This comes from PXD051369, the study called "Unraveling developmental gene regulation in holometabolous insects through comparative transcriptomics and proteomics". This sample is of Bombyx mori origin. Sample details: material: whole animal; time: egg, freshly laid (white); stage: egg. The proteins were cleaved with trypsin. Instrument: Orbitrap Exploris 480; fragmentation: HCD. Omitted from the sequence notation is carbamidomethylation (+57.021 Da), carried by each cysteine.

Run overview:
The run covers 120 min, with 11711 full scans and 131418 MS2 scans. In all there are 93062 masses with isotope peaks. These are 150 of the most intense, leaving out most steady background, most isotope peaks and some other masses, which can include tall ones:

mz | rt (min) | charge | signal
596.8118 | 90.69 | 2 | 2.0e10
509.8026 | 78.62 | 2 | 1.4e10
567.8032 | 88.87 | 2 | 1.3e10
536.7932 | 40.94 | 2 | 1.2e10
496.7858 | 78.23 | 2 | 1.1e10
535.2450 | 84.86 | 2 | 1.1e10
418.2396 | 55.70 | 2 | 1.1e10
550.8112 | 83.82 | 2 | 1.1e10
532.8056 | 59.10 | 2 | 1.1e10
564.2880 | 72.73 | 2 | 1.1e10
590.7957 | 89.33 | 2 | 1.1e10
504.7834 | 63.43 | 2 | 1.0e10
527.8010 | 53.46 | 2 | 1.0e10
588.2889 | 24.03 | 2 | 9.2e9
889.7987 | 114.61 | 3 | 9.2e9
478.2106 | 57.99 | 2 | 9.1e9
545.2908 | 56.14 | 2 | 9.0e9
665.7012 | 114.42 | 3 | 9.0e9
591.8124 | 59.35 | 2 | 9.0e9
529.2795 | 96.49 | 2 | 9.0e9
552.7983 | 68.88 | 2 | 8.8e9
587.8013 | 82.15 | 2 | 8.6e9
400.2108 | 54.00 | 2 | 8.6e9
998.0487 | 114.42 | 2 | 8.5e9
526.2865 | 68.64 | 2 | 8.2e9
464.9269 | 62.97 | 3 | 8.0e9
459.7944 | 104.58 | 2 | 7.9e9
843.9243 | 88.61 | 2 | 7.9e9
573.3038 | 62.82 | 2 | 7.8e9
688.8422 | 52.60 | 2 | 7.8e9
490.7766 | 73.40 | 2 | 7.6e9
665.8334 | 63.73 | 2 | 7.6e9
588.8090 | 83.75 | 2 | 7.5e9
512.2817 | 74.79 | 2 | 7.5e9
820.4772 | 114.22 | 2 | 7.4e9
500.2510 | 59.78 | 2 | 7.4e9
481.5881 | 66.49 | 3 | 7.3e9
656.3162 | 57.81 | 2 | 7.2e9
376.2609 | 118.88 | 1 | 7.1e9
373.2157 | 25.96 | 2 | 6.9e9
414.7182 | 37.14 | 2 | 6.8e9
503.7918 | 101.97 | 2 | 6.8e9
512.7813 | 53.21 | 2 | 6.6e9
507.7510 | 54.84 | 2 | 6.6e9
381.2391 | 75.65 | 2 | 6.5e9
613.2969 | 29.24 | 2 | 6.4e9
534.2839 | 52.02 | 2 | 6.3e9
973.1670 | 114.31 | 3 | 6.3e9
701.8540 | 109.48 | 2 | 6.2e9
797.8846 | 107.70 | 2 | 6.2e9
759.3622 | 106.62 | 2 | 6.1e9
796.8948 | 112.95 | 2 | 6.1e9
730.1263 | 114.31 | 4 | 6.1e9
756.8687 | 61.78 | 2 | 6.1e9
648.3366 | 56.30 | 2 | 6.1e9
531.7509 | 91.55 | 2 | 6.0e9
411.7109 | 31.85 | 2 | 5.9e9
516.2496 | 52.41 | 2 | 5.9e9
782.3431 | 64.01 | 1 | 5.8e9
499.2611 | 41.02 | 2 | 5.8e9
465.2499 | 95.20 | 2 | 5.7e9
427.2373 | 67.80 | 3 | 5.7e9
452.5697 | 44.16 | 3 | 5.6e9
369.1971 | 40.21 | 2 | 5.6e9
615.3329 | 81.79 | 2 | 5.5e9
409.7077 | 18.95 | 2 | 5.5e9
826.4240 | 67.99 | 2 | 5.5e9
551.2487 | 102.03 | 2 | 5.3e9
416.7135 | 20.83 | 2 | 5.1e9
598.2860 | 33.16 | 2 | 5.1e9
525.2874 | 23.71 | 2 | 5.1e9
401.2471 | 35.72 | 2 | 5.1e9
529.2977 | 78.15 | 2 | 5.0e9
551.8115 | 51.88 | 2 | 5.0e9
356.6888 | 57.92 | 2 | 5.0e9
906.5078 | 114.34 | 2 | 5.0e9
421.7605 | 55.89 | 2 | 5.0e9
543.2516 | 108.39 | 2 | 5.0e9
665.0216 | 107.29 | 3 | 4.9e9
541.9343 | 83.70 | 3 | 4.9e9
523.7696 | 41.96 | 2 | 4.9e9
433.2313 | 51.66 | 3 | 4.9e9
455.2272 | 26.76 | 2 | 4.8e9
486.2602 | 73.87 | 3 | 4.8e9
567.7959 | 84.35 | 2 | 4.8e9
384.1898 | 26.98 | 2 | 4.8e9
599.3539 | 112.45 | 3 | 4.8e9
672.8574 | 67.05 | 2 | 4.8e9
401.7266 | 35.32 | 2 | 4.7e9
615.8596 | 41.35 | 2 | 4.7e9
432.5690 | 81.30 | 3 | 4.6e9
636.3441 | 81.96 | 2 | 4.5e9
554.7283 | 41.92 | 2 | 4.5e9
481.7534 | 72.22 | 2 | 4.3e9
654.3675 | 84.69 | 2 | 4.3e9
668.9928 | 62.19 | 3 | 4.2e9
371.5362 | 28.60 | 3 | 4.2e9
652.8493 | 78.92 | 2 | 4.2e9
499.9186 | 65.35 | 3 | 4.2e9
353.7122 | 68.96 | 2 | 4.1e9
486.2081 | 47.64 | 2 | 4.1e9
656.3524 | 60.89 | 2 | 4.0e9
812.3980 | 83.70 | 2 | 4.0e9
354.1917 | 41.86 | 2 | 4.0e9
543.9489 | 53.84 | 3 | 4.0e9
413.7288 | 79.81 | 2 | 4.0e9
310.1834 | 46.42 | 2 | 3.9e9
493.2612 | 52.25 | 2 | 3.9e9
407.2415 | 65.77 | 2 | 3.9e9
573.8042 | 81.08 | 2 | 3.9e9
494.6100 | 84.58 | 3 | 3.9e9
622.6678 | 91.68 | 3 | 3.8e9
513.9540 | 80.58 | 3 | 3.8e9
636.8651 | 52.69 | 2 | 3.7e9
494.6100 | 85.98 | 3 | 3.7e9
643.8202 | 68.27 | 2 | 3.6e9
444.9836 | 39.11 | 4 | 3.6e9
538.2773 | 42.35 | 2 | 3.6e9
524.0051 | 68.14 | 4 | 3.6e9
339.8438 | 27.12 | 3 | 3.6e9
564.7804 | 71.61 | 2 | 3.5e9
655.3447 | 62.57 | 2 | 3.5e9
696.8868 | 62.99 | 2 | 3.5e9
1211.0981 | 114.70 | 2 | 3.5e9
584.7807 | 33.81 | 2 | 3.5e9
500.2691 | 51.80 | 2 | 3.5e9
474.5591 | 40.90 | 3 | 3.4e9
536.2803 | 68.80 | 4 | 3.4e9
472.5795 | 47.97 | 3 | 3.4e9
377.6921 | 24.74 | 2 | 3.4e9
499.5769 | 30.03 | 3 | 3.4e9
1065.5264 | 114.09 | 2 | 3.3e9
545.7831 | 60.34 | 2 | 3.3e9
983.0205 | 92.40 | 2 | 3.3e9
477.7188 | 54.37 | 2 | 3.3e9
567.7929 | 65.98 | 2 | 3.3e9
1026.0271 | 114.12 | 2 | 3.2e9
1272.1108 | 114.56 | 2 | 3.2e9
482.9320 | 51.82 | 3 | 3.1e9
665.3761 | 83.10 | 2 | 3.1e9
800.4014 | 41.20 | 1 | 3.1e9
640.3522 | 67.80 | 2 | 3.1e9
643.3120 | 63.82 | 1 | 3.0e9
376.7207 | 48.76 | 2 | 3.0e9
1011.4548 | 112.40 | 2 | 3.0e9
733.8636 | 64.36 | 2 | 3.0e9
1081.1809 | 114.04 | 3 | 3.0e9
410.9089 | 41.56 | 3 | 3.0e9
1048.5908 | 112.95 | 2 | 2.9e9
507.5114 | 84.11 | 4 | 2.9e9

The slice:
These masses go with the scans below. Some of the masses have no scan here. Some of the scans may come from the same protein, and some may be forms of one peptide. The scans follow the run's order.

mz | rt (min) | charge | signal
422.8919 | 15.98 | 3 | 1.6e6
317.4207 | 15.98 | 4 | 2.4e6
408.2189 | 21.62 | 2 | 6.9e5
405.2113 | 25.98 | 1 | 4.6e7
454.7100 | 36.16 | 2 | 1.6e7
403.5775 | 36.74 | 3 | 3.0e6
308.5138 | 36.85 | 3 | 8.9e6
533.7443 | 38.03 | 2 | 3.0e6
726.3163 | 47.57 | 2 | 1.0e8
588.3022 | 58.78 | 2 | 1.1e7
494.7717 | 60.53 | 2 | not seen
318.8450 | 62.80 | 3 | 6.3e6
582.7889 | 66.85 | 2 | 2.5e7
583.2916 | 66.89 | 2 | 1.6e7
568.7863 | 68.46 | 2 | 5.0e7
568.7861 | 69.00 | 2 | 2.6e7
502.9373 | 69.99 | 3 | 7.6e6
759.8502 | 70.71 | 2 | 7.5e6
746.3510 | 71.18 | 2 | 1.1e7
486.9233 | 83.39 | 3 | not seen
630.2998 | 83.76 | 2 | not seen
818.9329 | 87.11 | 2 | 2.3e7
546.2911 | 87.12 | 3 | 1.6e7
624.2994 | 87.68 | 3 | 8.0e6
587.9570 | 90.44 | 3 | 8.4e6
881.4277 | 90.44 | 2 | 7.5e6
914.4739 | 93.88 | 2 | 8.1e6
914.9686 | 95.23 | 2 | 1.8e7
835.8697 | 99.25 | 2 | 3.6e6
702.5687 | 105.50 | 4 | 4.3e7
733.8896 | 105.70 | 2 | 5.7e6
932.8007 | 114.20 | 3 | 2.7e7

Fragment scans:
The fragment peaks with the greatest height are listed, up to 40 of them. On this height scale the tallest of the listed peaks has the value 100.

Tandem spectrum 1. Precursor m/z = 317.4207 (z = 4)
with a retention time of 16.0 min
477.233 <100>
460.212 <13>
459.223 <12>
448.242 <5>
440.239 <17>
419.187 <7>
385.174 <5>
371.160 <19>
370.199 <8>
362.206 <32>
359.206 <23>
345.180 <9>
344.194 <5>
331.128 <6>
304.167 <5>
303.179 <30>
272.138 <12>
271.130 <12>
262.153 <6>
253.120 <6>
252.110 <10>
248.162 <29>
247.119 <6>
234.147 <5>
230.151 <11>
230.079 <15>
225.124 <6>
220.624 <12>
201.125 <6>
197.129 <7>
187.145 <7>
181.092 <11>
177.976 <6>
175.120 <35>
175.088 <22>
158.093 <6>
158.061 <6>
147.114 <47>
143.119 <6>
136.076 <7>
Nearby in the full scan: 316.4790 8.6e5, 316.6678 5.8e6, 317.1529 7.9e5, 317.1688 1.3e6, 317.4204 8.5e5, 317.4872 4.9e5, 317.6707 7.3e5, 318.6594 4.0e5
Candidate peptides: {"LQDKENVHGAR": 0.90}
From: ubiquitinyl hydrolase 1 (101740742, A0A8R2AWA1)
Interpreted peaks:
m/z 175.120: y1+ +R
m/z 303.179: y3+ +GA
m/z 440.239: y4+ +H
m/z 220.624: y4++
m/z 304.167: y8+++
m/z 158.093: y1-NH3+
m/z 225.124: b2-NH3+

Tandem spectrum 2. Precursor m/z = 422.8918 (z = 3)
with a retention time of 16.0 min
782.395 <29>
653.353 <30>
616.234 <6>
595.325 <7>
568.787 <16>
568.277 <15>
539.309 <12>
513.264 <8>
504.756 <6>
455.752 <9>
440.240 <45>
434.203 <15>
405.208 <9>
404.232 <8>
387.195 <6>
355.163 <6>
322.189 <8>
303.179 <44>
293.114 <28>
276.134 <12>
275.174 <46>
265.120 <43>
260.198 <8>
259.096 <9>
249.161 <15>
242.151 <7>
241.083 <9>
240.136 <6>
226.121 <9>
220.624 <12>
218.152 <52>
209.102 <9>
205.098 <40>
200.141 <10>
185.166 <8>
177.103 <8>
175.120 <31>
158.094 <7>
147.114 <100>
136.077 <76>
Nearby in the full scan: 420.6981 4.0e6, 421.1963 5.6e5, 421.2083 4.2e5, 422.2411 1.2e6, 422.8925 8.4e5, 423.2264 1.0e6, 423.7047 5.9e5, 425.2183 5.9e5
The same neutral mass as scan 1, at another charge and at about the same time. Shared peaks include scan 1's y1+, y3+, y4+ and y4++.
Candidate peptides: {"LQDKENVHGAR": 0.99}
From: ubiquitinyl hydrolase 1 (101740742, A0A8R2AWA1)
Interpreted peaks:
m/z 175.120: y1+ +R
m/z 303.179: y3+ +GA
m/z 440.240: y4+ +H
m/z 220.624: y4++
m/z 539.309: y5+ +V
m/z 653.353: y6+ +N
m/z 782.395: y7+ +E
m/z 455.752: y8++ +K
m/z 513.264: y9++ +D
m/z 242.151: b2+ +LQ
m/z 158.094: y1-NH3+

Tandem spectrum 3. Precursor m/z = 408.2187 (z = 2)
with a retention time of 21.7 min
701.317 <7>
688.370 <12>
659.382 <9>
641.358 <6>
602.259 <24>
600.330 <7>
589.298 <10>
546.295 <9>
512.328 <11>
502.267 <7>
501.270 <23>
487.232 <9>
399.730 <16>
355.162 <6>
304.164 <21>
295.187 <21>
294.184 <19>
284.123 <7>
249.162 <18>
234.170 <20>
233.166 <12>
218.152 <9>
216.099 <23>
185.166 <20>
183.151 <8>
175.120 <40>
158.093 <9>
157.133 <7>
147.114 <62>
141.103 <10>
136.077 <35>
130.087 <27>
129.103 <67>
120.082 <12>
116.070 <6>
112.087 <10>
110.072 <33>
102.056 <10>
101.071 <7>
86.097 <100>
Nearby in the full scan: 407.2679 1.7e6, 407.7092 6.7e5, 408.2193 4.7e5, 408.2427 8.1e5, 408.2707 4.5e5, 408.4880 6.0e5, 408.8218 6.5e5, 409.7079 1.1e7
Candidate peptides: {"TNVPADAK": 0.98}
From: Lipase (A0A8R2R965)
Interpreted peaks:
m/z 147.114: y1+ +K
m/z 218.152: y2+ +A
m/z 501.270: y5+ +PAD
m/z 216.099: b2+ +TN
m/z 129.103: y1-H2O+
m/z 130.087: y1-NH3+

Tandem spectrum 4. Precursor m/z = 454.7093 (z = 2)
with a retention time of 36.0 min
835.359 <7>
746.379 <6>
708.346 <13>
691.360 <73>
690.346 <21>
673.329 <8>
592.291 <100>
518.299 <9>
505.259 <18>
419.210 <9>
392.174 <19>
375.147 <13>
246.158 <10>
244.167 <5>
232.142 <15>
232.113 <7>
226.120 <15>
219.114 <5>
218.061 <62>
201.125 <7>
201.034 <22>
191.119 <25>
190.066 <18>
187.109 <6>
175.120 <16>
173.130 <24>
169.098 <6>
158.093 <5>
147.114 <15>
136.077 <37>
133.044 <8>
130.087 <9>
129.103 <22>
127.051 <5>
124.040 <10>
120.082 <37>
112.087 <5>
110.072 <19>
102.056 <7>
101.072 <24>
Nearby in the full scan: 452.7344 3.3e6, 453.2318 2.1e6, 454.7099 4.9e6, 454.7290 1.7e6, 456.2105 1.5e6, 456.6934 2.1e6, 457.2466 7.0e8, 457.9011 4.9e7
Candidate peptides: {"GCVSICGR": 0.99}
From: Chorion class high-cysteine HCA protein 12 (P05687)
Interpreted peaks:
m/z 175.120: y1+ +R
m/z 232.142: y2+ +G
m/z 392.174: y3+ +C
m/z 505.259: y4+ +I
m/z 592.291: y5+ +S
m/z 691.360: y6+ +V
m/z 218.061: b2+ +GC
m/z 158.093: y1-NH3+
m/z 375.147: y3-NH3+
m/z 190.066: a2+
m/z 169.098: internal-VS-H2O
m/z 173.130: internal-SI-CO
m/z 187.109: internal-VS
m/z 201.125: internal-SI
m/z 112.087: imm R-NH3
m/z 133.044: imm C(cam)

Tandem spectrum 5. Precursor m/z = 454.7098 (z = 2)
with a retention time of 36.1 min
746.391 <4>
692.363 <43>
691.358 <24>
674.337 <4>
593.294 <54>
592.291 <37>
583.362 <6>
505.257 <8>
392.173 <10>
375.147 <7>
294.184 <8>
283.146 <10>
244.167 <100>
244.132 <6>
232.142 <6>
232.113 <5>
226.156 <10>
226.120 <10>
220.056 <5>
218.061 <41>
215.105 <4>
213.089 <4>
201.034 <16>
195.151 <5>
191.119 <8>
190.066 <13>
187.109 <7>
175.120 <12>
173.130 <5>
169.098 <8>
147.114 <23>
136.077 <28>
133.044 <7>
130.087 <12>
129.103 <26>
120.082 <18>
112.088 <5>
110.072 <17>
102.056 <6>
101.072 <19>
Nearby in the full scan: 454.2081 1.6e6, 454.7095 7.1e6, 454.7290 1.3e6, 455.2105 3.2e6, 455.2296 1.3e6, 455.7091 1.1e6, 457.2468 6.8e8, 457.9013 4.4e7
The same precursor as scan 4 and at about the same time. The peaks in common include scan 4's b2+, y1+, y2+, y3+, y4+, y5+ and y6+.
Candidate peptides: {"GCVSICGR": 0.99}
From: Chorion class high-cysteine HCA protein 12 (P05687)
Interpreted peaks:
m/z 175.120: y1+ +R
m/z 232.142: y2+ +G
m/z 392.173: y3+ +C
m/z 505.257: y4+ +I
m/z 592.291: y5+ +S
m/z 691.358: y6+ +V
m/z 218.061: b2+ +GC
m/z 375.147: y3-NH3+
m/z 674.337: y6-NH3+
m/z 190.066: a2+
m/z 112.088: imm R-NH3
m/z 133.044: imm C(cam)

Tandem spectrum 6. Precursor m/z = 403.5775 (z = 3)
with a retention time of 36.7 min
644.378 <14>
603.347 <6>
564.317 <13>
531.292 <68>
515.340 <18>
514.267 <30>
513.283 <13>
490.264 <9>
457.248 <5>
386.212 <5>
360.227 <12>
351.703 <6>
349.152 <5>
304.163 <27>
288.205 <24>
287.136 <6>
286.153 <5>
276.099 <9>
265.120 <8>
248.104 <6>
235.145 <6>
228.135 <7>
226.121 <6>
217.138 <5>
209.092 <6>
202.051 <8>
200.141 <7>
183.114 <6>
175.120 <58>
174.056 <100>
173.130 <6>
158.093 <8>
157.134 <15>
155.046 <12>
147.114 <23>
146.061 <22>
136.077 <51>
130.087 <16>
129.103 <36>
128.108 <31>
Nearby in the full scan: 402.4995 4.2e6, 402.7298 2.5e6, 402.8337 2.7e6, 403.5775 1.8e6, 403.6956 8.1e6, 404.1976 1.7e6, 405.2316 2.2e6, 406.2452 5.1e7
Candidate peptides: {"KNLIHLAQSGK": 0.90}
From: Lipase (A0A8R2R965)
Interpreted peaks:
m/z 147.114: y1+ +K
m/z 490.264: y5+
m/z 603.347: y6+ +L
m/z 360.227: b6++
m/z 129.103: y1-H2O+
m/z 130.087: y1-NH3+
m/z 226.121: b2-NH3+

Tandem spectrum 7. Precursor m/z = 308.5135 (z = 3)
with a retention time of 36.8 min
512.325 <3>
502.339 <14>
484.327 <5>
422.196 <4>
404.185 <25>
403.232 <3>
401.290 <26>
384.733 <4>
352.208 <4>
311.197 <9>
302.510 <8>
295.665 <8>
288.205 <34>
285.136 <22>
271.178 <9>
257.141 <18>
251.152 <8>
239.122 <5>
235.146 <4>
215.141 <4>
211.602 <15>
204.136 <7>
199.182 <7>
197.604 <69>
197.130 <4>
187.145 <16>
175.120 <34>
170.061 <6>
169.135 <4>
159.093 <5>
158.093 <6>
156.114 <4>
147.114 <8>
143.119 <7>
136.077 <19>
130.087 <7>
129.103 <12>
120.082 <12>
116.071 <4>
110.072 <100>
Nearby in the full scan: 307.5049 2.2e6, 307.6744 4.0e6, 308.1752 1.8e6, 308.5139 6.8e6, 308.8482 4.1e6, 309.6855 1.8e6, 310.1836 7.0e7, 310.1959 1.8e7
Candidate peptides: {"HFHTLIR": 0.99}
From: Peroxidase (A0A8R2QUP0)
Interpreted peaks:
m/z 175.120: y1+ +R
m/z 288.205: y2+ +I
m/z 401.290: y3+ +L
m/z 502.339: y4+ +T
m/z 285.136: b2+ +HF
m/z 422.196: b3+ +H
m/z 211.602: b3++
m/z 158.093: y1-NH3+
m/z 271.178: y2-NH3+
m/z 484.327: y4-H2O+
m/z 311.197: y5-H2O++
m/z 384.733: y6-H2O++
m/z 404.185: b3-H2O+
m/z 257.141: a2+
m/z 302.510: prec-H2O+++
m/z 187.145: internal-TL-CO
m/z 197.130: internal-TL-H2O
m/z 215.141: internal-TL
m/z 110.072: imm H
m/z 120.082: imm F

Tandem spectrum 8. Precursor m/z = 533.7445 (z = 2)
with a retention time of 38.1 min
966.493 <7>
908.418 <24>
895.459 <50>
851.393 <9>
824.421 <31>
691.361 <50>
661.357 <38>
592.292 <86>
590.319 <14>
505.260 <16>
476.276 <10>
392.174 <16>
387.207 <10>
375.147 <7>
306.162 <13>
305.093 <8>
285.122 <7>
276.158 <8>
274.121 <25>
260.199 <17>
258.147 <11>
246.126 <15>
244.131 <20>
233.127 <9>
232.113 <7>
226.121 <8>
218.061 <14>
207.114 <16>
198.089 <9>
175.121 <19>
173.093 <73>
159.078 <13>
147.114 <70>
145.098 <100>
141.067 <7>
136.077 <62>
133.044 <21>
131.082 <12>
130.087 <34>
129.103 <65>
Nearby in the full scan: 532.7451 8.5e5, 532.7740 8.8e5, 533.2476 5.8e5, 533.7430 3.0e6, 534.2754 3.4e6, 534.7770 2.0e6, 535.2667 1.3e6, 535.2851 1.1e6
Compared with scan 5, the neutral mass is about 158.07 Da heavier. Shared peaks include that scan's y1+, y3+, y4+, y5+ and y6+.
Candidate peptides: {"ASGCVSICGR": 0.99}
From: Chorion class high-cysteine HCA protein 12 (P05687)
Interpreted peaks:
m/z 175.121: y1+ +R
m/z 392.174: y3+ +CG
m/z 505.260: y4+ +I
m/z 592.292: y5+ +S
m/z 691.361: y6+ +V
m/z 851.393: y7+ +C
m/z 908.418: y8+ +G
m/z 159.078: b2+ +AS
m/z 375.147: y3-NH3+
m/z 141.067: b2-H2O+
m/z 198.089: b3-H2O+
m/z 131.082: a2+
m/z 305.093: internal-SGC
m/z 133.044: imm C(cam)

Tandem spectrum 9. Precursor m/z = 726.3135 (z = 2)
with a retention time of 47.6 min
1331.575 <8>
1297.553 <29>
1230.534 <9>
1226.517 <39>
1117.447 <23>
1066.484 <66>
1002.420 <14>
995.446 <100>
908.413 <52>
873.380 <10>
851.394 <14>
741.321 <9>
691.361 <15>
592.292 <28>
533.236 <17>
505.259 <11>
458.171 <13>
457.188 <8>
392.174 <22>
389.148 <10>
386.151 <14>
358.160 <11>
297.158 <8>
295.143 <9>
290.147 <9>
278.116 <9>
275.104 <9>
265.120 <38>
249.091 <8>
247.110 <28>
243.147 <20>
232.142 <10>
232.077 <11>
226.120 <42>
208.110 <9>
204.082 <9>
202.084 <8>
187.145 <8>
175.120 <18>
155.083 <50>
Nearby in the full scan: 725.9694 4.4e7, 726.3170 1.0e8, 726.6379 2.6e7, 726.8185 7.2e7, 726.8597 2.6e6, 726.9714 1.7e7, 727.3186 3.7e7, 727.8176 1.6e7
Against scan 8, the neutral mass is about 385.14 Da heavier. Recurring here: that scan's y1+, y3+, y4+, y5+, y6+, y7+ and y8+.
Candidate peptides: {"GPACASGCVSICGR": 0.90}
From: Chorion class high-cysteine HCA protein 12 (P05687)
Interpreted peaks:
m/z 175.120: y1+ +R
m/z 232.142: y2+ +G
m/z 392.174: y3+ +C
m/z 505.259: y4+ +I
m/z 592.292: y5+ +S
m/z 691.361: y6+ +V
m/z 851.394: y7+ +C
m/z 908.413: y8+ +G
m/z 995.446: y9+ +S
m/z 1066.484: y10+ +A
m/z 1226.517: y11+ +C
m/z 1297.553: y12+ +A
m/z 155.083: b2+ +GP
m/z 226.120: b3+ +A
m/z 386.151: b4+ +C
m/z 457.188: b5+ +A
m/z 208.110: b3-H2O+
m/z 204.082: internal-AC-CO
m/z 232.077: internal-AC

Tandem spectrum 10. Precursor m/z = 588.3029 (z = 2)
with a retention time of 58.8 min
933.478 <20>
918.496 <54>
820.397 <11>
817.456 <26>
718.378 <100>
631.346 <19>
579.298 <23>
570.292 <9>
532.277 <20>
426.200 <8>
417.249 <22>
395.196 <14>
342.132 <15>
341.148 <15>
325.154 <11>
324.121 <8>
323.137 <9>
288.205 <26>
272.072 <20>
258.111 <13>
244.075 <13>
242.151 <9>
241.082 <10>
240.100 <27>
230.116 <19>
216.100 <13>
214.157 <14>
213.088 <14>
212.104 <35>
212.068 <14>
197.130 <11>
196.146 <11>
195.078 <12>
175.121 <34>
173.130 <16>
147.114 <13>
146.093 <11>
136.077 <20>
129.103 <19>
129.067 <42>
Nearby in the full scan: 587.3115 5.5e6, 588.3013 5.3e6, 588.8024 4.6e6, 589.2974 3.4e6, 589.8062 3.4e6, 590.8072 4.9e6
Candidate peptides: {"QETVSVDELR": 0.99}
From: ubiquitinyl hydrolase 1 (101740742, A0A8R2AWA1)
Interpreted peaks:
m/z 175.121: y1+ +R
m/z 288.205: y2+ +L
m/z 417.249: y3+ +E
m/z 532.277: y4+ +D
m/z 631.346: y5+ +V
m/z 718.378: y6+ +S
m/z 817.456: y7+ +V
m/z 918.496: y8+ +T
m/z 258.111: b2+ +QE
m/z 240.100: b2-H2O+
m/z 241.082: b2-NH3+
m/z 341.148: b3-H2O+
m/z 342.132: b3-NH3+
m/z 230.116: a2+
m/z 579.298: prec-H2O++

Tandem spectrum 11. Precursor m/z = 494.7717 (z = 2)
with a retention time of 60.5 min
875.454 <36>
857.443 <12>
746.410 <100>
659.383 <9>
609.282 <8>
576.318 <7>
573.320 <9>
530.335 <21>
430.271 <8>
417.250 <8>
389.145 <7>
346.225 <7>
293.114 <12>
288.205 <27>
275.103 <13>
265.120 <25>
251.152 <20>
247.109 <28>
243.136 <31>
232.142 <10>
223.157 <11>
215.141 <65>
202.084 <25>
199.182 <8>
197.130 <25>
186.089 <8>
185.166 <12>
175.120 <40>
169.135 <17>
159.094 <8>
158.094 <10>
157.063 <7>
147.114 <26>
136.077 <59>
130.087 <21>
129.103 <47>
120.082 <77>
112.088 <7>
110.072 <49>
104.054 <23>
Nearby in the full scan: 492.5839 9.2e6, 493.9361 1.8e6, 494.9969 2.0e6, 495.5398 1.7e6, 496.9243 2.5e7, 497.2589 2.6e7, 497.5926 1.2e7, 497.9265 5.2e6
Candidate peptides: {"LESELEIR": 0.99}
From: ubiquitinyl hydrolase 1 (101740742, A0A8R2AWA1)
Interpreted peaks:
m/z 175.120: y1+ +R
m/z 288.205: y2+ +I
m/z 417.250: y3+ +E
m/z 530.335: y4+ +L
m/z 659.383: y5+ +E
m/z 746.410: y6+ +S
m/z 875.454: y7+ +E
m/z 243.136: b2+ +LE
m/z 158.094: y1-NH3+
m/z 857.443: y7-H2O+
m/z 215.141: a2+
m/z 112.088: imm R-NH3

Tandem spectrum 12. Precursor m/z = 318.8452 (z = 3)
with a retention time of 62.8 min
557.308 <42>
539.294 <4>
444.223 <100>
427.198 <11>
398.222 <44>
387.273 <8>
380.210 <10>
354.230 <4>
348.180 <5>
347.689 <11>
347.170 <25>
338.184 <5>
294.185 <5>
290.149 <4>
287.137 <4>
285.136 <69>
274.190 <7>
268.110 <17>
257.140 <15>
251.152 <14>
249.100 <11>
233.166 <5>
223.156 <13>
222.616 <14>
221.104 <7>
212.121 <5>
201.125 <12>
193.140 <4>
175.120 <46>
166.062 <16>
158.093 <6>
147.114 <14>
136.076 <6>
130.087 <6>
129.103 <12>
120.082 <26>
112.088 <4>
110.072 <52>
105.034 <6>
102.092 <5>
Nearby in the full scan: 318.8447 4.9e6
Candidate peptides: {"LFHLPGDR": 0.99}
From: Lipase (A0A8R2R965)
Interpreted peaks:
m/z 175.120: y1+ +R
m/z 290.149: y2+ +D
m/z 347.170: y3+ +G
m/z 444.223: y4+ +P
m/z 222.616: y4++
m/z 557.308: y5+ +L
m/z 347.689: y6++ +H
m/z 398.222: b3+ +LFH
m/z 158.093: y1-NH3+
m/z 427.198: y4-NH3+
m/z 539.294: y5-H2O+
m/z 380.210: b3-H2O+
m/z 233.166: a2+
m/z 223.156: internal-HL-CO
m/z 251.152: internal-HL
m/z 257.140: internal-FH-CO
m/z 285.136: internal-FH
m/z 110.072: imm H
m/z 112.088: imm R-NH3
m/z 120.082: imm F

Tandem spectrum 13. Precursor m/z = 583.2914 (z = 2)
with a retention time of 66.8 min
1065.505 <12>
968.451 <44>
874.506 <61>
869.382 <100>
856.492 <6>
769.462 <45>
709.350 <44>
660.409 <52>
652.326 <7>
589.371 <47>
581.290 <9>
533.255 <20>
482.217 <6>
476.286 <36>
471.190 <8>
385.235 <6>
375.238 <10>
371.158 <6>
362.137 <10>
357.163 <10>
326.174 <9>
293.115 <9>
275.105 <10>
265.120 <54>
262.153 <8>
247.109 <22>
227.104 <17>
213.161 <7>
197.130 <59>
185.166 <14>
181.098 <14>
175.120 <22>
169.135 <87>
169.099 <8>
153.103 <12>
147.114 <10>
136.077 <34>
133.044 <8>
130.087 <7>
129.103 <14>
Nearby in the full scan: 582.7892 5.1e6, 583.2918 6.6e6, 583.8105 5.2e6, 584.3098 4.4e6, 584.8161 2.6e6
Candidate peptides: {"VPVCGAVCFR picked at isotope +1": 0.99}
From: a variant or close relative of Chorion class high-cysteine HCA protein 12 (P05687)
Interpreted peaks:
m/z 175.120: y1+ +R
m/z 482.217: y3+ +CF
m/z 581.290: y4+ +V
m/z 652.326: y5+ +A
m/z 709.350: y6+ +G
m/z 869.382: y7+ +C
m/z 968.451: y8+ +V
m/z 1065.505: y9+ +P
m/z 533.255: y9++
m/z 197.130: b2+ +VP
m/z 169.135: a2+
m/z 357.163: internal-PVC
m/z 133.044: imm C(cam)

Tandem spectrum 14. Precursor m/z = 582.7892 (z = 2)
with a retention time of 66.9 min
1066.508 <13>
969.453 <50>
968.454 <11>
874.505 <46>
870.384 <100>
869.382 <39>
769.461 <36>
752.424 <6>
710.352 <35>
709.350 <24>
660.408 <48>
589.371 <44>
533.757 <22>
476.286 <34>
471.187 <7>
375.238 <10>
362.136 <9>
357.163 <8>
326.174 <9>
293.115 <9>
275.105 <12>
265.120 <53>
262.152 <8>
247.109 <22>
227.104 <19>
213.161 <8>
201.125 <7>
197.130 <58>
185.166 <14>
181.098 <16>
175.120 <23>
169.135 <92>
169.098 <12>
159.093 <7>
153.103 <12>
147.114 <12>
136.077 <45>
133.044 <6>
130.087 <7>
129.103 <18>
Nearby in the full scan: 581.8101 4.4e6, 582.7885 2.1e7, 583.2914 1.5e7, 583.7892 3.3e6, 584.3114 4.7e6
Candidate peptides: {"VPVCGAVCFR": 0.90}
From: a variant or close relative of Chorion class high-cysteine HCA protein 12 (P05687)
Interpreted peaks:
m/z 175.120: y1+ +R
m/z 709.350: y6+
m/z 869.382: y7+ +C
m/z 968.454: y8+ +V
m/z 197.130: b2+ +VP
m/z 169.135: a2+
m/z 357.163: internal-PVC
m/z 133.044: imm C(cam)

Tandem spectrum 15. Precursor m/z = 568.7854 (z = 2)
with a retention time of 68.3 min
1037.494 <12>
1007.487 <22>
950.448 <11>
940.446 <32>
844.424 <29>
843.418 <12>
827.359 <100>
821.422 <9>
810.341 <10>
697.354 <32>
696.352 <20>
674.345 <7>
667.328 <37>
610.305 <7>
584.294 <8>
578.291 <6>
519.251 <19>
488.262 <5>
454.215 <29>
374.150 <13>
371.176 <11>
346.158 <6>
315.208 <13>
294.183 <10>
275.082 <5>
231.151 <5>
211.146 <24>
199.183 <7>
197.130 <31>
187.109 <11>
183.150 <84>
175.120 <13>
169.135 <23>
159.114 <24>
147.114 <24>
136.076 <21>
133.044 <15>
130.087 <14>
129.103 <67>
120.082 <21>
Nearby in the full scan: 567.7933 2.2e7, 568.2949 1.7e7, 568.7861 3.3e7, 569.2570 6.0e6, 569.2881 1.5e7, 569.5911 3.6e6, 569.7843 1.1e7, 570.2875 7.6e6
Candidate peptides: {"VPICGGVCFK": 0.99}
From: Chorion class high-cysteine HCA protein 12 (P05687)
Interpreted peaks:
m/z 147.114: y1+ +K
m/z 294.183: y2+ +F
m/z 454.215: y3+ +C
m/z 610.305: y5+ +GV
m/z 667.328: y6+ +G
m/z 827.359: y7+ +C
m/z 940.446: y8+ +I
m/z 1037.494: y9+ +P
m/z 519.251: y9++
m/z 197.130: b2+ +VP
m/z 584.294: b6+
m/z 129.103: y1-H2O+
m/z 130.087: y1-NH3+
m/z 169.135: a2+
m/z 183.150: internal-PI-CO
m/z 211.146: internal-PI
m/z 275.082: internal-CGG
m/z 371.176: internal-PIC
m/z 374.150: internal-CGGV
m/z 120.082: imm F
m/z 133.044: imm C(cam)

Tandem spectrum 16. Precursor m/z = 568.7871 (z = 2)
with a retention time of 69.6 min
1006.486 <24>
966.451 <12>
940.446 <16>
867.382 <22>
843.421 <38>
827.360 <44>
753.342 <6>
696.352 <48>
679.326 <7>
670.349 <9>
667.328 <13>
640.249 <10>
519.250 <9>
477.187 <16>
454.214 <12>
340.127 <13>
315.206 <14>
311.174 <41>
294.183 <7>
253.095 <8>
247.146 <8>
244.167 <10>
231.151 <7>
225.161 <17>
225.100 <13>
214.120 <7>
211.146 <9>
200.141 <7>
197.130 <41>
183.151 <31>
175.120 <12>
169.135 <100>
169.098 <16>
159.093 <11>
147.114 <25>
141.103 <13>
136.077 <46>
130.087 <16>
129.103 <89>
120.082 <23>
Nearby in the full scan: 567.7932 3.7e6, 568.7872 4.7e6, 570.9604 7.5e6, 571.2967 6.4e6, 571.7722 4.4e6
The same precursor as scan 15. Shared peaks include scan 15's b2+, y1+, y2+, y3+, y6+, y7+, y8+ and y9++.
Candidate peptides: {"VPICGGVCFK": 0.99}
From: Chorion class high-cysteine HCA protein 12 (P05687)
Interpreted peaks:
m/z 147.114: y1+ +K
m/z 294.183: y2+ +F
m/z 454.214: y3+ +C
m/z 667.328: y6+ +GGV
m/z 827.360: y7+ +C
m/z 940.446: y8+ +I
m/z 519.250: y9++ +P
m/z 197.130: b2+ +VP
m/z 129.103: y1-H2O+
m/z 130.087: y1-NH3+
m/z 169.135: a2+
m/z 214.120: internal-GGV
m/z 120.082: imm F

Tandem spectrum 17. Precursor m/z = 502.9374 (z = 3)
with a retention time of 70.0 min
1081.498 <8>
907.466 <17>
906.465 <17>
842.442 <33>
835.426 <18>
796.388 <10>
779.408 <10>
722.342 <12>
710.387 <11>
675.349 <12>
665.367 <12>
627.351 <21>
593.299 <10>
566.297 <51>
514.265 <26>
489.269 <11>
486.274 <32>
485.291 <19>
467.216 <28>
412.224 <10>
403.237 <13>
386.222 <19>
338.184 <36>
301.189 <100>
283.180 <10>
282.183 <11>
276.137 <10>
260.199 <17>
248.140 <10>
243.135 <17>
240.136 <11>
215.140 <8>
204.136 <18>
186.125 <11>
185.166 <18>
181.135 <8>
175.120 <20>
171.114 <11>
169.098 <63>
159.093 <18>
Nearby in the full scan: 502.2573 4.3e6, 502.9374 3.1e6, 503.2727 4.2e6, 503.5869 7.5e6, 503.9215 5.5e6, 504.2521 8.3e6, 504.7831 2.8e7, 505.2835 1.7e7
Candidate peptides: {"LRDELTNVVEYR": 0.99}
From: Lipase (A0A8R2R965)
Interpreted peaks:
m/z 175.120: y1+ +R
m/z 338.184: y2+ +Y
m/z 566.297: y4+ +VE
m/z 665.367: y5+ +V
m/z 779.408: y6+ +N
m/z 514.265: b4+
m/z 627.351: b5+ +L
m/z 842.442: b7+ +TN
m/z 710.387: b6-H2O+

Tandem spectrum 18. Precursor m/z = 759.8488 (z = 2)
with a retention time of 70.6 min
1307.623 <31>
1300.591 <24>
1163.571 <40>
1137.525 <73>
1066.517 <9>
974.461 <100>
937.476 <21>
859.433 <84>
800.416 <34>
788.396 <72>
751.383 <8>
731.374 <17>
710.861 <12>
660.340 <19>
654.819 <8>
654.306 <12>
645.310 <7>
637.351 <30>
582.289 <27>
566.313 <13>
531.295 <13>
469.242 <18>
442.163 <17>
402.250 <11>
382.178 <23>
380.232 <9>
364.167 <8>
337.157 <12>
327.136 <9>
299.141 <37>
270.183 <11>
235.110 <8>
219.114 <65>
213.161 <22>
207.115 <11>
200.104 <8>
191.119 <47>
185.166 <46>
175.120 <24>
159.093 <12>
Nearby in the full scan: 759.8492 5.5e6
Candidate peptides: {"FAYYDAGAEENIR": 0.99}
From: Lipase (A0A8R2R965)
Interpreted peaks:
m/z 175.120: y1+ +R
m/z 402.250: y3+ +NI
m/z 531.295: y4+ +E
m/z 660.340: y5+ +E
m/z 731.374: y6+ +A
m/z 788.396: y7+ +G
m/z 859.433: y8+ +A
m/z 974.461: y9+ +D
m/z 1137.525: y10+ +Y
m/z 1300.591: y11+ +Y
m/z 219.114: b2+ +FA
m/z 382.178: b3+ +Y
m/z 364.167: b3-H2O+
m/z 191.119: a2+
m/z 200.104: internal-AGA
m/z 207.115: internal-AY-CO
m/z 235.110: internal-AY
m/z 299.141: internal-YY-CO
m/z 327.136: internal-YY
m/z 442.163: internal-YYD

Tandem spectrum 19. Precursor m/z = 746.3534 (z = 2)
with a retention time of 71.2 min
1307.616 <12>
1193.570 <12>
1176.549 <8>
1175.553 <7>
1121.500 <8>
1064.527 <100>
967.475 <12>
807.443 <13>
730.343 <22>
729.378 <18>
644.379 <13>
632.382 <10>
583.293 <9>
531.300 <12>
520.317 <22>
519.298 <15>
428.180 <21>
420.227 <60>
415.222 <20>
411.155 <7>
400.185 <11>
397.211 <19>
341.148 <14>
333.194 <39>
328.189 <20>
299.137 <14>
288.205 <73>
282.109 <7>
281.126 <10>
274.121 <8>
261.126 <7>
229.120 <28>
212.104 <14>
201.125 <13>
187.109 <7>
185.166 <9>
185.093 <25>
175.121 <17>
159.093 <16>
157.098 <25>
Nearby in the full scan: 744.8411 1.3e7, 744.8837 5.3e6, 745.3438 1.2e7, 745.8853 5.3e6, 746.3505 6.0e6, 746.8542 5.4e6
Candidate peptides: {"SPNEPCYLAGDIR": 0.99}
From: Peroxidase (A0A8R2QUP0)
Interpreted peaks:
m/z 175.121: y1+ +R
m/z 288.205: y2+ +I
m/z 644.379: y6+
m/z 807.443: y7+ +Y
m/z 967.475: y8+ +C
m/z 1064.527: y9+ +P
m/z 1193.570: y10+ +E
m/z 1307.616: y11+ +N
m/z 185.093: b2+ +SP
m/z 299.137: b3+ +N
m/z 428.180: b4+ +E
m/z 1175.553: y10-H2O+
m/z 1176.549: y10-NH3+
m/z 281.126: b3-H2O+
m/z 282.109: b3-NH3+
m/z 411.155: b4-NH3+
m/z 157.098: a2+
m/z 400.185: a4+
m/z 201.125: internal-DI-CO
m/z 212.104: internal-PN
m/z 229.120: internal-DI
m/z 341.148: internal-PNE

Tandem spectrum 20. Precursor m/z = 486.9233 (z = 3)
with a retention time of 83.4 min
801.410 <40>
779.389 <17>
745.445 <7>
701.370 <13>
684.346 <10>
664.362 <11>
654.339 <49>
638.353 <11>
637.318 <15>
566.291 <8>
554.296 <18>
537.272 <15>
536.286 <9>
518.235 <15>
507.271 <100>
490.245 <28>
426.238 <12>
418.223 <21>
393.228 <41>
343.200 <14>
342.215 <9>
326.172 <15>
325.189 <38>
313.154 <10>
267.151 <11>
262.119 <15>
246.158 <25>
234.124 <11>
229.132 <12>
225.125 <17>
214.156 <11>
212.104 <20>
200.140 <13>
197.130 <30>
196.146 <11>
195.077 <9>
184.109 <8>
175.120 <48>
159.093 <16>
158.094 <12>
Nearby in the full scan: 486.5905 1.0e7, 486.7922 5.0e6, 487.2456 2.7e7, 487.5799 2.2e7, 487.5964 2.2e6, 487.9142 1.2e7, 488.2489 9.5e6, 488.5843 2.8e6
Candidate peptides: {"KWNHLDFVWGR picked at isotope +1": 0.99}
From: Lipase (A0A8R2R965)
Interpreted peaks:
m/z 175.120: y1+ +R
m/z 418.223: y3+ +WG
m/z 664.362: y5+ +FV
m/z 779.389: y6+ +D
m/z 158.094: b2++ +KW
m/z 566.291: b4+ +NH
m/z 159.093: imm W

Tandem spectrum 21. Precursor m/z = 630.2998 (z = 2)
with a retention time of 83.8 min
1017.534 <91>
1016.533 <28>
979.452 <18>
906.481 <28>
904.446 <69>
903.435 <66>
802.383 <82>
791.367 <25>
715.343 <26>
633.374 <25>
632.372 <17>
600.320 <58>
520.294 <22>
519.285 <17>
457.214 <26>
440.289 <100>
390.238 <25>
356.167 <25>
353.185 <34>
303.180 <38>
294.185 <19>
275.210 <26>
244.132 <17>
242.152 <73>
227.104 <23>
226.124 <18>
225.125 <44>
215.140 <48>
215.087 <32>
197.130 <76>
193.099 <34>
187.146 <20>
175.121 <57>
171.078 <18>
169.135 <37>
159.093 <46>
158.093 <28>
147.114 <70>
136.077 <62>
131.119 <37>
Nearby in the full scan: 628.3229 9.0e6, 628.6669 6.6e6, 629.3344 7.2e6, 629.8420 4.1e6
Candidate peptides: no reliable match

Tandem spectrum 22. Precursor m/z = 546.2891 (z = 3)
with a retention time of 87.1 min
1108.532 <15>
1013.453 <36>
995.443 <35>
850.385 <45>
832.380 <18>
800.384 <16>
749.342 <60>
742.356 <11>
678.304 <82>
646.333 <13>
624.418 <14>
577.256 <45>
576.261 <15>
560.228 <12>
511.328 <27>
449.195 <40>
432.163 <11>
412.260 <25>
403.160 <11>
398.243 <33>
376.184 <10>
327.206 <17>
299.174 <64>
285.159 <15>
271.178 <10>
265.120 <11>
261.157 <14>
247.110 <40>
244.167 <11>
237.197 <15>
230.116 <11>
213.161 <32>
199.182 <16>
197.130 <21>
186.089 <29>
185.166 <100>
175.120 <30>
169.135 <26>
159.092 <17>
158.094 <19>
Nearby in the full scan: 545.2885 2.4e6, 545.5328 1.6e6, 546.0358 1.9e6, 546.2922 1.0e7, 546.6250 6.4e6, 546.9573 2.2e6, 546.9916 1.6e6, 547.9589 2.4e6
Candidate peptides: {"LVNALIYTATQNCR": 0.99}
From: Uncharacterized protein (A0A8R2M206)
Interpreted peaks:
m/z 175.120: y1+ +R
m/z 449.195: y3+ +NC
m/z 577.256: y4+ +Q
m/z 678.304: y5+ +T
m/z 749.342: y6+ +A
m/z 850.385: y7+ +T
m/z 1013.453: y8+ +Y
m/z 213.161: b2+ +LV
m/z 327.206: b3+ +N
m/z 398.243: b4+ +A
m/z 511.328: b5+ +L
m/z 624.418: b6+ +I
m/z 158.094: y1-NH3+
m/z 560.228: y4-NH3+
m/z 832.380: y7-H2O+
m/z 995.443: y8-H2O+
m/z 1108.532: y9-H2O+
m/z 185.166: a2+
m/z 186.089: internal-NA
m/z 230.116: internal-TQ
m/z 247.110: internal-YT-H2O
m/z 265.120: internal-YT
m/z 285.159: internal-VNA
m/z 299.174: internal-NAL
m/z 412.260: internal-NALI

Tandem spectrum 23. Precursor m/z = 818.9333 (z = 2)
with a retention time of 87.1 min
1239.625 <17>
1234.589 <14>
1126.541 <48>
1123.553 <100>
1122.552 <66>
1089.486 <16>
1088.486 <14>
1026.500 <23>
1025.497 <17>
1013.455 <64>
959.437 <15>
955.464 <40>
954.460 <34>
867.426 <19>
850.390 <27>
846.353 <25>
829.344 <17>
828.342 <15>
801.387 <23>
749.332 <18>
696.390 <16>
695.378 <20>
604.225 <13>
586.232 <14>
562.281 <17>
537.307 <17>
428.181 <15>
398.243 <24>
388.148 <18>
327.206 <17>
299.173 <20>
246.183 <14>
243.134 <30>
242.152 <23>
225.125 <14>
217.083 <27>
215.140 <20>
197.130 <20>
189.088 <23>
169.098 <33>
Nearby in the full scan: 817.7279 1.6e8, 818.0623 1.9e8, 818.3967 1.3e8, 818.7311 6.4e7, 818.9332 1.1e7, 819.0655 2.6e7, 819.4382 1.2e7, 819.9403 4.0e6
The same neutral mass as scan 22, in a different charge state and at about the same time. Recurring here: that scan's b3+, b4+, y7+ and y8+.
Candidate peptides: {"LVNALIYTATQNCR": 0.90}
From: Uncharacterized protein (A0A8R2M206)
Interpreted peaks:
m/z 850.390: y7+
m/z 1013.455: y8+ +Y
m/z 1126.541: y9+ +I
m/z 1239.625: y10+ +L
m/z 327.206: b3+ +LVN
m/z 398.243: b4+ +A
m/z 299.173: internal-NAL
Likely interfering peptide: SESGQDLEIEIQPASGDSAYQVK, charge 3, m/z 817.73; its peaks: b2+ 217.083, y2+ 246.183, y4+ 537.307, b6+ 604.225, y6+ 695.378, b8+ 846.353, y8+ 867.426, y9+ 954.460, b9+ 959.437, y10+ 1025.497, b10+ 1088.486, y11+ 1122.552

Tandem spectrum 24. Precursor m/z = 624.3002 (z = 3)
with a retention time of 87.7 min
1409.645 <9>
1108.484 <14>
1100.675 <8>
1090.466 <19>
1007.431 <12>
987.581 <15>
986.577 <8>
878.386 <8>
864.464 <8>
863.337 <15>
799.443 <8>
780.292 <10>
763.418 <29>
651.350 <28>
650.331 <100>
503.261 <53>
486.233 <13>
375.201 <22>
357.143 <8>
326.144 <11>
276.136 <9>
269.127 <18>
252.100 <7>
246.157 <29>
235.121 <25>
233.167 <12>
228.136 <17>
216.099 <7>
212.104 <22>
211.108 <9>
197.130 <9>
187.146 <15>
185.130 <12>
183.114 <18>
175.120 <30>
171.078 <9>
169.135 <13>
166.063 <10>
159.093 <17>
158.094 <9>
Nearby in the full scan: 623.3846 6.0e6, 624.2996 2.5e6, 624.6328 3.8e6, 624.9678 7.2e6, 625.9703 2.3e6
Candidate peptides: {"LNPHWDDETLFQEAR": 0.99}
From: Peroxidase (A0A8R2QUP0)
Interpreted peaks:
m/z 175.120: y1+ +R
m/z 246.157: y2+ +A
m/z 375.201: y3+ +E
m/z 503.261: y4+ +Q
m/z 650.331: y5+ +F
m/z 763.418: y6+ +L
m/z 864.464: y7+ +T
m/z 1409.645: y11+
m/z 228.136: b2+ +LN
m/z 878.386: b7+
m/z 1007.431: b8+ +E
m/z 1108.484: b9+ +T
m/z 158.094: y1-NH3+
m/z 486.233: y4-NH3+
m/z 211.108: b2-NH3+
m/z 1090.466: b9-H2O+
m/z 212.104: internal-NP
m/z 235.121: internal-PH
m/z 276.136: internal-FQ
m/z 159.093: imm W

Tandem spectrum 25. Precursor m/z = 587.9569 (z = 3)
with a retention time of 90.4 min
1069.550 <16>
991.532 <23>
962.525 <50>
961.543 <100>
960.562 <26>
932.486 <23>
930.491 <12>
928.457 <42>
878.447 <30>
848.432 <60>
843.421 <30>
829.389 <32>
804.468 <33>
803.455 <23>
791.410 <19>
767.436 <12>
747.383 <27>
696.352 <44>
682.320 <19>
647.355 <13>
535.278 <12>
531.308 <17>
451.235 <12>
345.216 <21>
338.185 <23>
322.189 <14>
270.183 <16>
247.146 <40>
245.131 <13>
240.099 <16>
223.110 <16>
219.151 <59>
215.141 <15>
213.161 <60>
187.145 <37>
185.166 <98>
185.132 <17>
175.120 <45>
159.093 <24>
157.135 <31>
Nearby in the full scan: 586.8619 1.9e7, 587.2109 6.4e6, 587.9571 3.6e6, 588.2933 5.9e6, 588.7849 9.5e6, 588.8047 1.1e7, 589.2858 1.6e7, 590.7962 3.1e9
Candidate peptides: {"YSEELAHESLEWIR": 0.90}
From: Transgelin (732906, Q1HQ70)
Interpreted peaks:
m/z 175.120: y1+ +R
m/z 803.455: y6+
m/z 932.486: y7+ +E
m/z 1069.550: y8+ +H
m/z 535.278: y8++
m/z 747.383: y12-H2O++
m/z 223.110: a2+
m/z 159.093: imm W

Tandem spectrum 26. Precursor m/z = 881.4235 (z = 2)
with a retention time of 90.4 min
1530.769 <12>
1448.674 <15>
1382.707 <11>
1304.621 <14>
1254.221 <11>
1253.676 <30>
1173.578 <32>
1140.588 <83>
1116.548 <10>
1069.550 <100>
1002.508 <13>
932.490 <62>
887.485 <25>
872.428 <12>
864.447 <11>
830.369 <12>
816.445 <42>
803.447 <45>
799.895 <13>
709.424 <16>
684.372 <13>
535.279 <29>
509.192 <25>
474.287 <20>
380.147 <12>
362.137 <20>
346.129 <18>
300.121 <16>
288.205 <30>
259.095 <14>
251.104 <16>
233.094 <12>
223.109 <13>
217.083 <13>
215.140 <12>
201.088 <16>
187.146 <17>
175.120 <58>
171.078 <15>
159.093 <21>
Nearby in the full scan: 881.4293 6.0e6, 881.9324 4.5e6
Same neutral mass as scan 25, in a different charge state and at about the same time. Shared peaks include scan 25's y1+, y6+, y7+, y8+ and y8++.
Candidate peptides: {"YSEELAHESLEWIR": 0.90}
From: Transgelin (732906, Q1HQ70)
Interpreted peaks:
m/z 175.120: y1+ +R
m/z 288.205: y2+ +I
m/z 474.287: y3+ +W
m/z 803.447: y6+ +SLE
m/z 932.490: y7+ +E
m/z 1069.550: y8+ +H
m/z 535.279: y8++
m/z 1140.588: y9+ +A
m/z 1253.676: y10+ +L
m/z 1382.707: y11+ +E
m/z 799.895: y13++ +SE
m/z 251.104: b2+ +YS
m/z 380.147: b3+ +E
m/z 509.192: b4+ +E
m/z 830.369: b7+ +LAH
m/z 233.094: b2-H2O+
m/z 362.137: b3-H2O+
m/z 223.109: a2+
m/z 872.428: prec-H2O++
m/z 217.083: internal-SE
m/z 259.095: internal-EE
m/z 346.129: internal-SEE
m/z 159.093: imm W

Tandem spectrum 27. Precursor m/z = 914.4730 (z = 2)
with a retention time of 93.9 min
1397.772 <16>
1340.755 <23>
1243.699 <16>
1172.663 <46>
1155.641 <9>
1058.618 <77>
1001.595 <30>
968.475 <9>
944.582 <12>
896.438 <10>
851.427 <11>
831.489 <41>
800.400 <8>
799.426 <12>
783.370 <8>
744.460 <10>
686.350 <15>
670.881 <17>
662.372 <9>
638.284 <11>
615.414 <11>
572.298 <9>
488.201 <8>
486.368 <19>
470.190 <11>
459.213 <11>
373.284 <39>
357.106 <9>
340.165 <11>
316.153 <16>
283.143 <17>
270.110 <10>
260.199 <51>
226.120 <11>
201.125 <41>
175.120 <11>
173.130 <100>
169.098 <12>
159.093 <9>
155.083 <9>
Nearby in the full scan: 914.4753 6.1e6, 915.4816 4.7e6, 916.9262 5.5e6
Candidate peptides: {"SLDDGPANGGLSEEIIIK": 0.99}
From: Uncharacterized protein (A0A8R2M206)
Interpreted peaks:
m/z 260.199: y2+ +IK
m/z 373.284: y3+ +I
m/z 486.368: y4+ +I
m/z 615.414: y5+ +E
m/z 744.460: y6+ +E
m/z 831.489: y7+ +S
m/z 944.582: y8+ +L
m/z 1001.595: y9+ +G
m/z 1058.618: y10+ +G
m/z 1172.663: y11+ +N
m/z 1243.699: y12+ +A
m/z 1340.755: y13+ +P
m/z 670.881: y13++
m/z 1397.772: y14+ +G
m/z 201.125: b2+ +SL
m/z 316.153: b3+ +D
m/z 488.201: b5+ +DG
m/z 1155.641: y11-NH3+
m/z 662.372: y13-NH3++
m/z 470.190: b5-H2O+
m/z 638.284: b7-H2O+
m/z 173.130: a2+
m/z 155.083: internal-GP
m/z 169.098: internal-PA
m/z 226.120: internal-GPA
m/z 270.110: internal-DGP
m/z 283.143: internal-PAN
m/z 340.165: internal-GPAN
m/z 459.213: internal-LSEE

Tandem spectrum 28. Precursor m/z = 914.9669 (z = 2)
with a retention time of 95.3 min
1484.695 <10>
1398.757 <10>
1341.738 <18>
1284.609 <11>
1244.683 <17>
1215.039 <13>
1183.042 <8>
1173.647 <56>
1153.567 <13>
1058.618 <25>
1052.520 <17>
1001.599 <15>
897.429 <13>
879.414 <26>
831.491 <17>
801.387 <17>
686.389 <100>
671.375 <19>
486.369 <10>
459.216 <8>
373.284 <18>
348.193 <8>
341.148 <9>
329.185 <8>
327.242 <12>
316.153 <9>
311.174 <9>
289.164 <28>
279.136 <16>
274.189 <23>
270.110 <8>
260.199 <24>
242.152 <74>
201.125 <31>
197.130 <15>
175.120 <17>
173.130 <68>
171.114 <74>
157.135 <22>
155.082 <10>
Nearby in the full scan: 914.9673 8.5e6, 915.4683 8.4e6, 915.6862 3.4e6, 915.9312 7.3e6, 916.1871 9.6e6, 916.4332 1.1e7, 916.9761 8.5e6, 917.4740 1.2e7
Compared with scan 27, this peptide measures about 0.99 Da heavier. Shared peaks include scan 27's b2+, b3+, y2+, y3+, y4+, y7+, y9+ and y10+. Moved by the same mass, divided by the ion's charge: scan 27's y11+ to 1173.647, y12+ to 1244.683, y13+ to 1341.738, y13++ to 671.375, y14+ to 1398.757.
Candidate peptides: {"SLDDGPAN(+0.98)GGLSEEIIIK": 0.99}
From: Uncharacterized protein (A0A8R2M206)
Interpreted peaks:
m/z 260.199: y2+ +IK
m/z 373.284: y3+ +I
m/z 486.369: y4+ +I
m/z 831.491: y7+ +SEE
m/z 1001.599: y9+ +GL
m/z 1058.618: y10+ +G
m/z 1173.647: y11+ +N(+0.98)
m/z 1244.683: y12+ +A
m/z 1341.738: y13+ +P
m/z 671.375: y13++
m/z 1398.757: y14+ +G
m/z 201.125: b2+ +SL
m/z 316.153: b3+ +D
m/z 173.130: a2+
m/z 270.110: internal-DGP
m/z 341.148: internal-DGPA

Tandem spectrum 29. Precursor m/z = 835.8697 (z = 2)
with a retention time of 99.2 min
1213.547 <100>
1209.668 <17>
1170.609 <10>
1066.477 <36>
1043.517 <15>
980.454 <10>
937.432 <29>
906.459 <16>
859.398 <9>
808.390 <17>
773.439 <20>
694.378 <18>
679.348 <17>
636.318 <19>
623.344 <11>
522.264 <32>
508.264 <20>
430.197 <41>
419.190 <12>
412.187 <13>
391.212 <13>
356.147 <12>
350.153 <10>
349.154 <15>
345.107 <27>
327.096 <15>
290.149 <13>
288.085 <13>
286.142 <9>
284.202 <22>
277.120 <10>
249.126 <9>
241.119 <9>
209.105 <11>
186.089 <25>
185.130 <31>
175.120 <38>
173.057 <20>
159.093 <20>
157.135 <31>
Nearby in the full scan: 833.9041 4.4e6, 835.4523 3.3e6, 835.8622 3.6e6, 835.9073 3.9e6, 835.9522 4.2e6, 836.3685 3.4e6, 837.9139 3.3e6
Candidate peptides: {"GDDGIFEEEFIEDR": 0.99}
From: Sorting nexin-3 (A0A8R2ANZ4)
Interpreted peaks:
m/z 175.120: y1+ +R
m/z 290.149: y2+ +D
m/z 419.190: y3+ +E
m/z 679.348: y5+ +FI
m/z 808.390: y6+ +E
m/z 937.432: y7+ +E
m/z 1066.477: y8+ +E
m/z 1213.547: y9+ +F
m/z 173.057: b2+ +GD
m/z 288.085: b3+ +D
m/z 345.107: b4+ +G
m/z 327.096: b4-H2O+
m/z 249.126: internal-FE-CO
m/z 277.120: internal-FE
m/z 286.142: internal-DGI

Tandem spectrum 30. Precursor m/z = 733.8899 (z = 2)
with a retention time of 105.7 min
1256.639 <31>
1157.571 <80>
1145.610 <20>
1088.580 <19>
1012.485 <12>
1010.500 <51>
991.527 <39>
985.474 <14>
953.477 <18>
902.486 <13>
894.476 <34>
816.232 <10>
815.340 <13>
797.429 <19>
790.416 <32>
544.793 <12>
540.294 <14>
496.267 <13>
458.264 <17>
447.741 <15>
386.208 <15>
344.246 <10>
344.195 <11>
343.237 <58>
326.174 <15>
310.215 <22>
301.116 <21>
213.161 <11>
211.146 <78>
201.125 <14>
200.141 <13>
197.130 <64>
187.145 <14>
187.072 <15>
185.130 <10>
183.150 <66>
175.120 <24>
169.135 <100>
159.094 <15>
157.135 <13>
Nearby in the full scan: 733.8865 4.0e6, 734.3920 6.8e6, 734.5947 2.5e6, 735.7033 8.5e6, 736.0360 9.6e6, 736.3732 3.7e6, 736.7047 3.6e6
Candidate peptides: {"LPVFGYGFQDPVK": 0.99}
From: Peroxidase (A0A8R2QUP0)
Interpreted peaks:
m/z 343.237: y3+ +PVK
m/z 458.264: y4+ +D
m/z 790.416: y7+ +GFQ
m/z 953.477: y8+ +Y
m/z 1010.500: y9+ +G
m/z 1157.571: y10+ +F
m/z 1256.639: y11+ +V
m/z 211.146: b2+ +LP
m/z 310.215: b3+ +V
m/z 183.150: a2+
m/z 169.135: internal-PV-CO
m/z 197.130: internal-PV

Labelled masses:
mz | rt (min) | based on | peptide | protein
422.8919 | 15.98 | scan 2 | LQDKENVHGAR | ubiquitinyl hydrolase 1 (A0A8R2AWA1)
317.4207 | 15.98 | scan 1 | LQDKENVHGAR | ubiquitinyl hydrolase 1 (A0A8R2AWA1)
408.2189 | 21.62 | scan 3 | TNVPADAK | Lipase (A0A8R2R965)
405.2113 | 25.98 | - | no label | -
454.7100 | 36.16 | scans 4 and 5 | GCVSICGR | Chorion class high-cysteine HCA protein 12 (P05687)
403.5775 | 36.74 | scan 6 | KNLIHLAQSGK | Lipase (A0A8R2R965)
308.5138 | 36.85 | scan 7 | HFHTLIR | Peroxidase (A0A8R2QUP0)
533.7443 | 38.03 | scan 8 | ASGCVSICGR | Chorion class high-cysteine HCA protein 12 (P05687)
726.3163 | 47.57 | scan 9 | GPACASGCVSICGR | Chorion class high-cysteine HCA protein 12 (P05687)
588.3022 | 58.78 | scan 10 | QETVSVDELR | ubiquitinyl hydrolase 1 (A0A8R2AWA1)
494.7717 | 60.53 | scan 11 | LESELEIR | ubiquitinyl hydrolase 1 (A0A8R2AWA1)
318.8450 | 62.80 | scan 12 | LFHLPGDR | Lipase (A0A8R2R965)
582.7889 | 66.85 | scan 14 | VPVCGAVCFR | a variant or close relative of Chorion class high-cysteine HCA protein 12 (P05687)
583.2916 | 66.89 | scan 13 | VPVCGAVCFR picked at isotope +1 | a variant or close relative of Chorion class high-cysteine HCA protein 12 (P05687)
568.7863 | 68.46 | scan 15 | VPICGGVCFK | Chorion class high-cysteine HCA protein 12 (P05687)
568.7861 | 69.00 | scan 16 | VPICGGVCFK | Chorion class high-cysteine HCA protein 12 (P05687)
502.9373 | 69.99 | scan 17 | LRDELTNVVEYR | Lipase (A0A8R2R965)
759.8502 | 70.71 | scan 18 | FAYYDAGAEENIR | Lipase (A0A8R2R965)
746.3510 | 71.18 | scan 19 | SPNEPCYLAGDIR | Peroxidase (A0A8R2QUP0)
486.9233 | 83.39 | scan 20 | KWNHLDFVWGR picked at isotope +1 | Lipase (A0A8R2R965)
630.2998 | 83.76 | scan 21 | no label | -
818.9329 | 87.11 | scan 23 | LVNALIYTATQNCR | Uncharacterized protein (A0A8R2M206)
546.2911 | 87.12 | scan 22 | LVNALIYTATQNCR | Uncharacterized protein (A0A8R2M206)
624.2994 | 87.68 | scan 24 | LNPHWDDETLFQEAR | Peroxidase (A0A8R2QUP0)
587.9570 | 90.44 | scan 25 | YSEELAHESLEWIR | Transgelin (Q1HQ70)
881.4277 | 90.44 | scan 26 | YSEELAHESLEWIR | Transgelin (Q1HQ70)
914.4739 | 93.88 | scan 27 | SLDDGPANGGLSEEIIIK | Uncharacterized protein (A0A8R2M206)
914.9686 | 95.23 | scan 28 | SLDDGPAN(+0.98)GGLSEEIIIK | Uncharacterized protein (A0A8R2M206)
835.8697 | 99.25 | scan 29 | GDDGIFEEEFIEDR | Sorting nexin-3 (A0A8R2ANZ4)
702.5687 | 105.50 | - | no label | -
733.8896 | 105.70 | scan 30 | LPVFGYGFQDPVK | Peroxidase (A0A8R2QUP0)
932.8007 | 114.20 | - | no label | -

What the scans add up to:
- Scans 1, 2, 10 and 11: 3 peptides of ubiquitinyl hydrolase 1 (101740742, A0A8R2AWA1). These scans cover residues 52-59, 112-122 and 163-172 of its 284 residues.
- Scans 3, 6, 12, 17, 18 and 20: 6 peptides of Lipase (A0A8R2R965). These scans cover residues 66-73, 102-109, 326-336, 340-352, 390-401 and 407-417 of its 434 residues.
- Scans 4, 5, 8, 9, 13, 14, 15 and 16: 5 peptides of Chorion class high-cysteine HCA protein 12 (P05687) or of its close relatives.
- Scans 7, 19, 24 and 30: 4 peptides of Peroxidase (A0A8R2QUP0). These scans cover residues 63-75, 329-341, 369-383 and 444-450 of its 692 residues.
- Scans 22, 23, 27 and 28: 2 peptides of Uncharacterized protein (A0A8R2M206). These scans cover residues 74-105 of its 448 residues.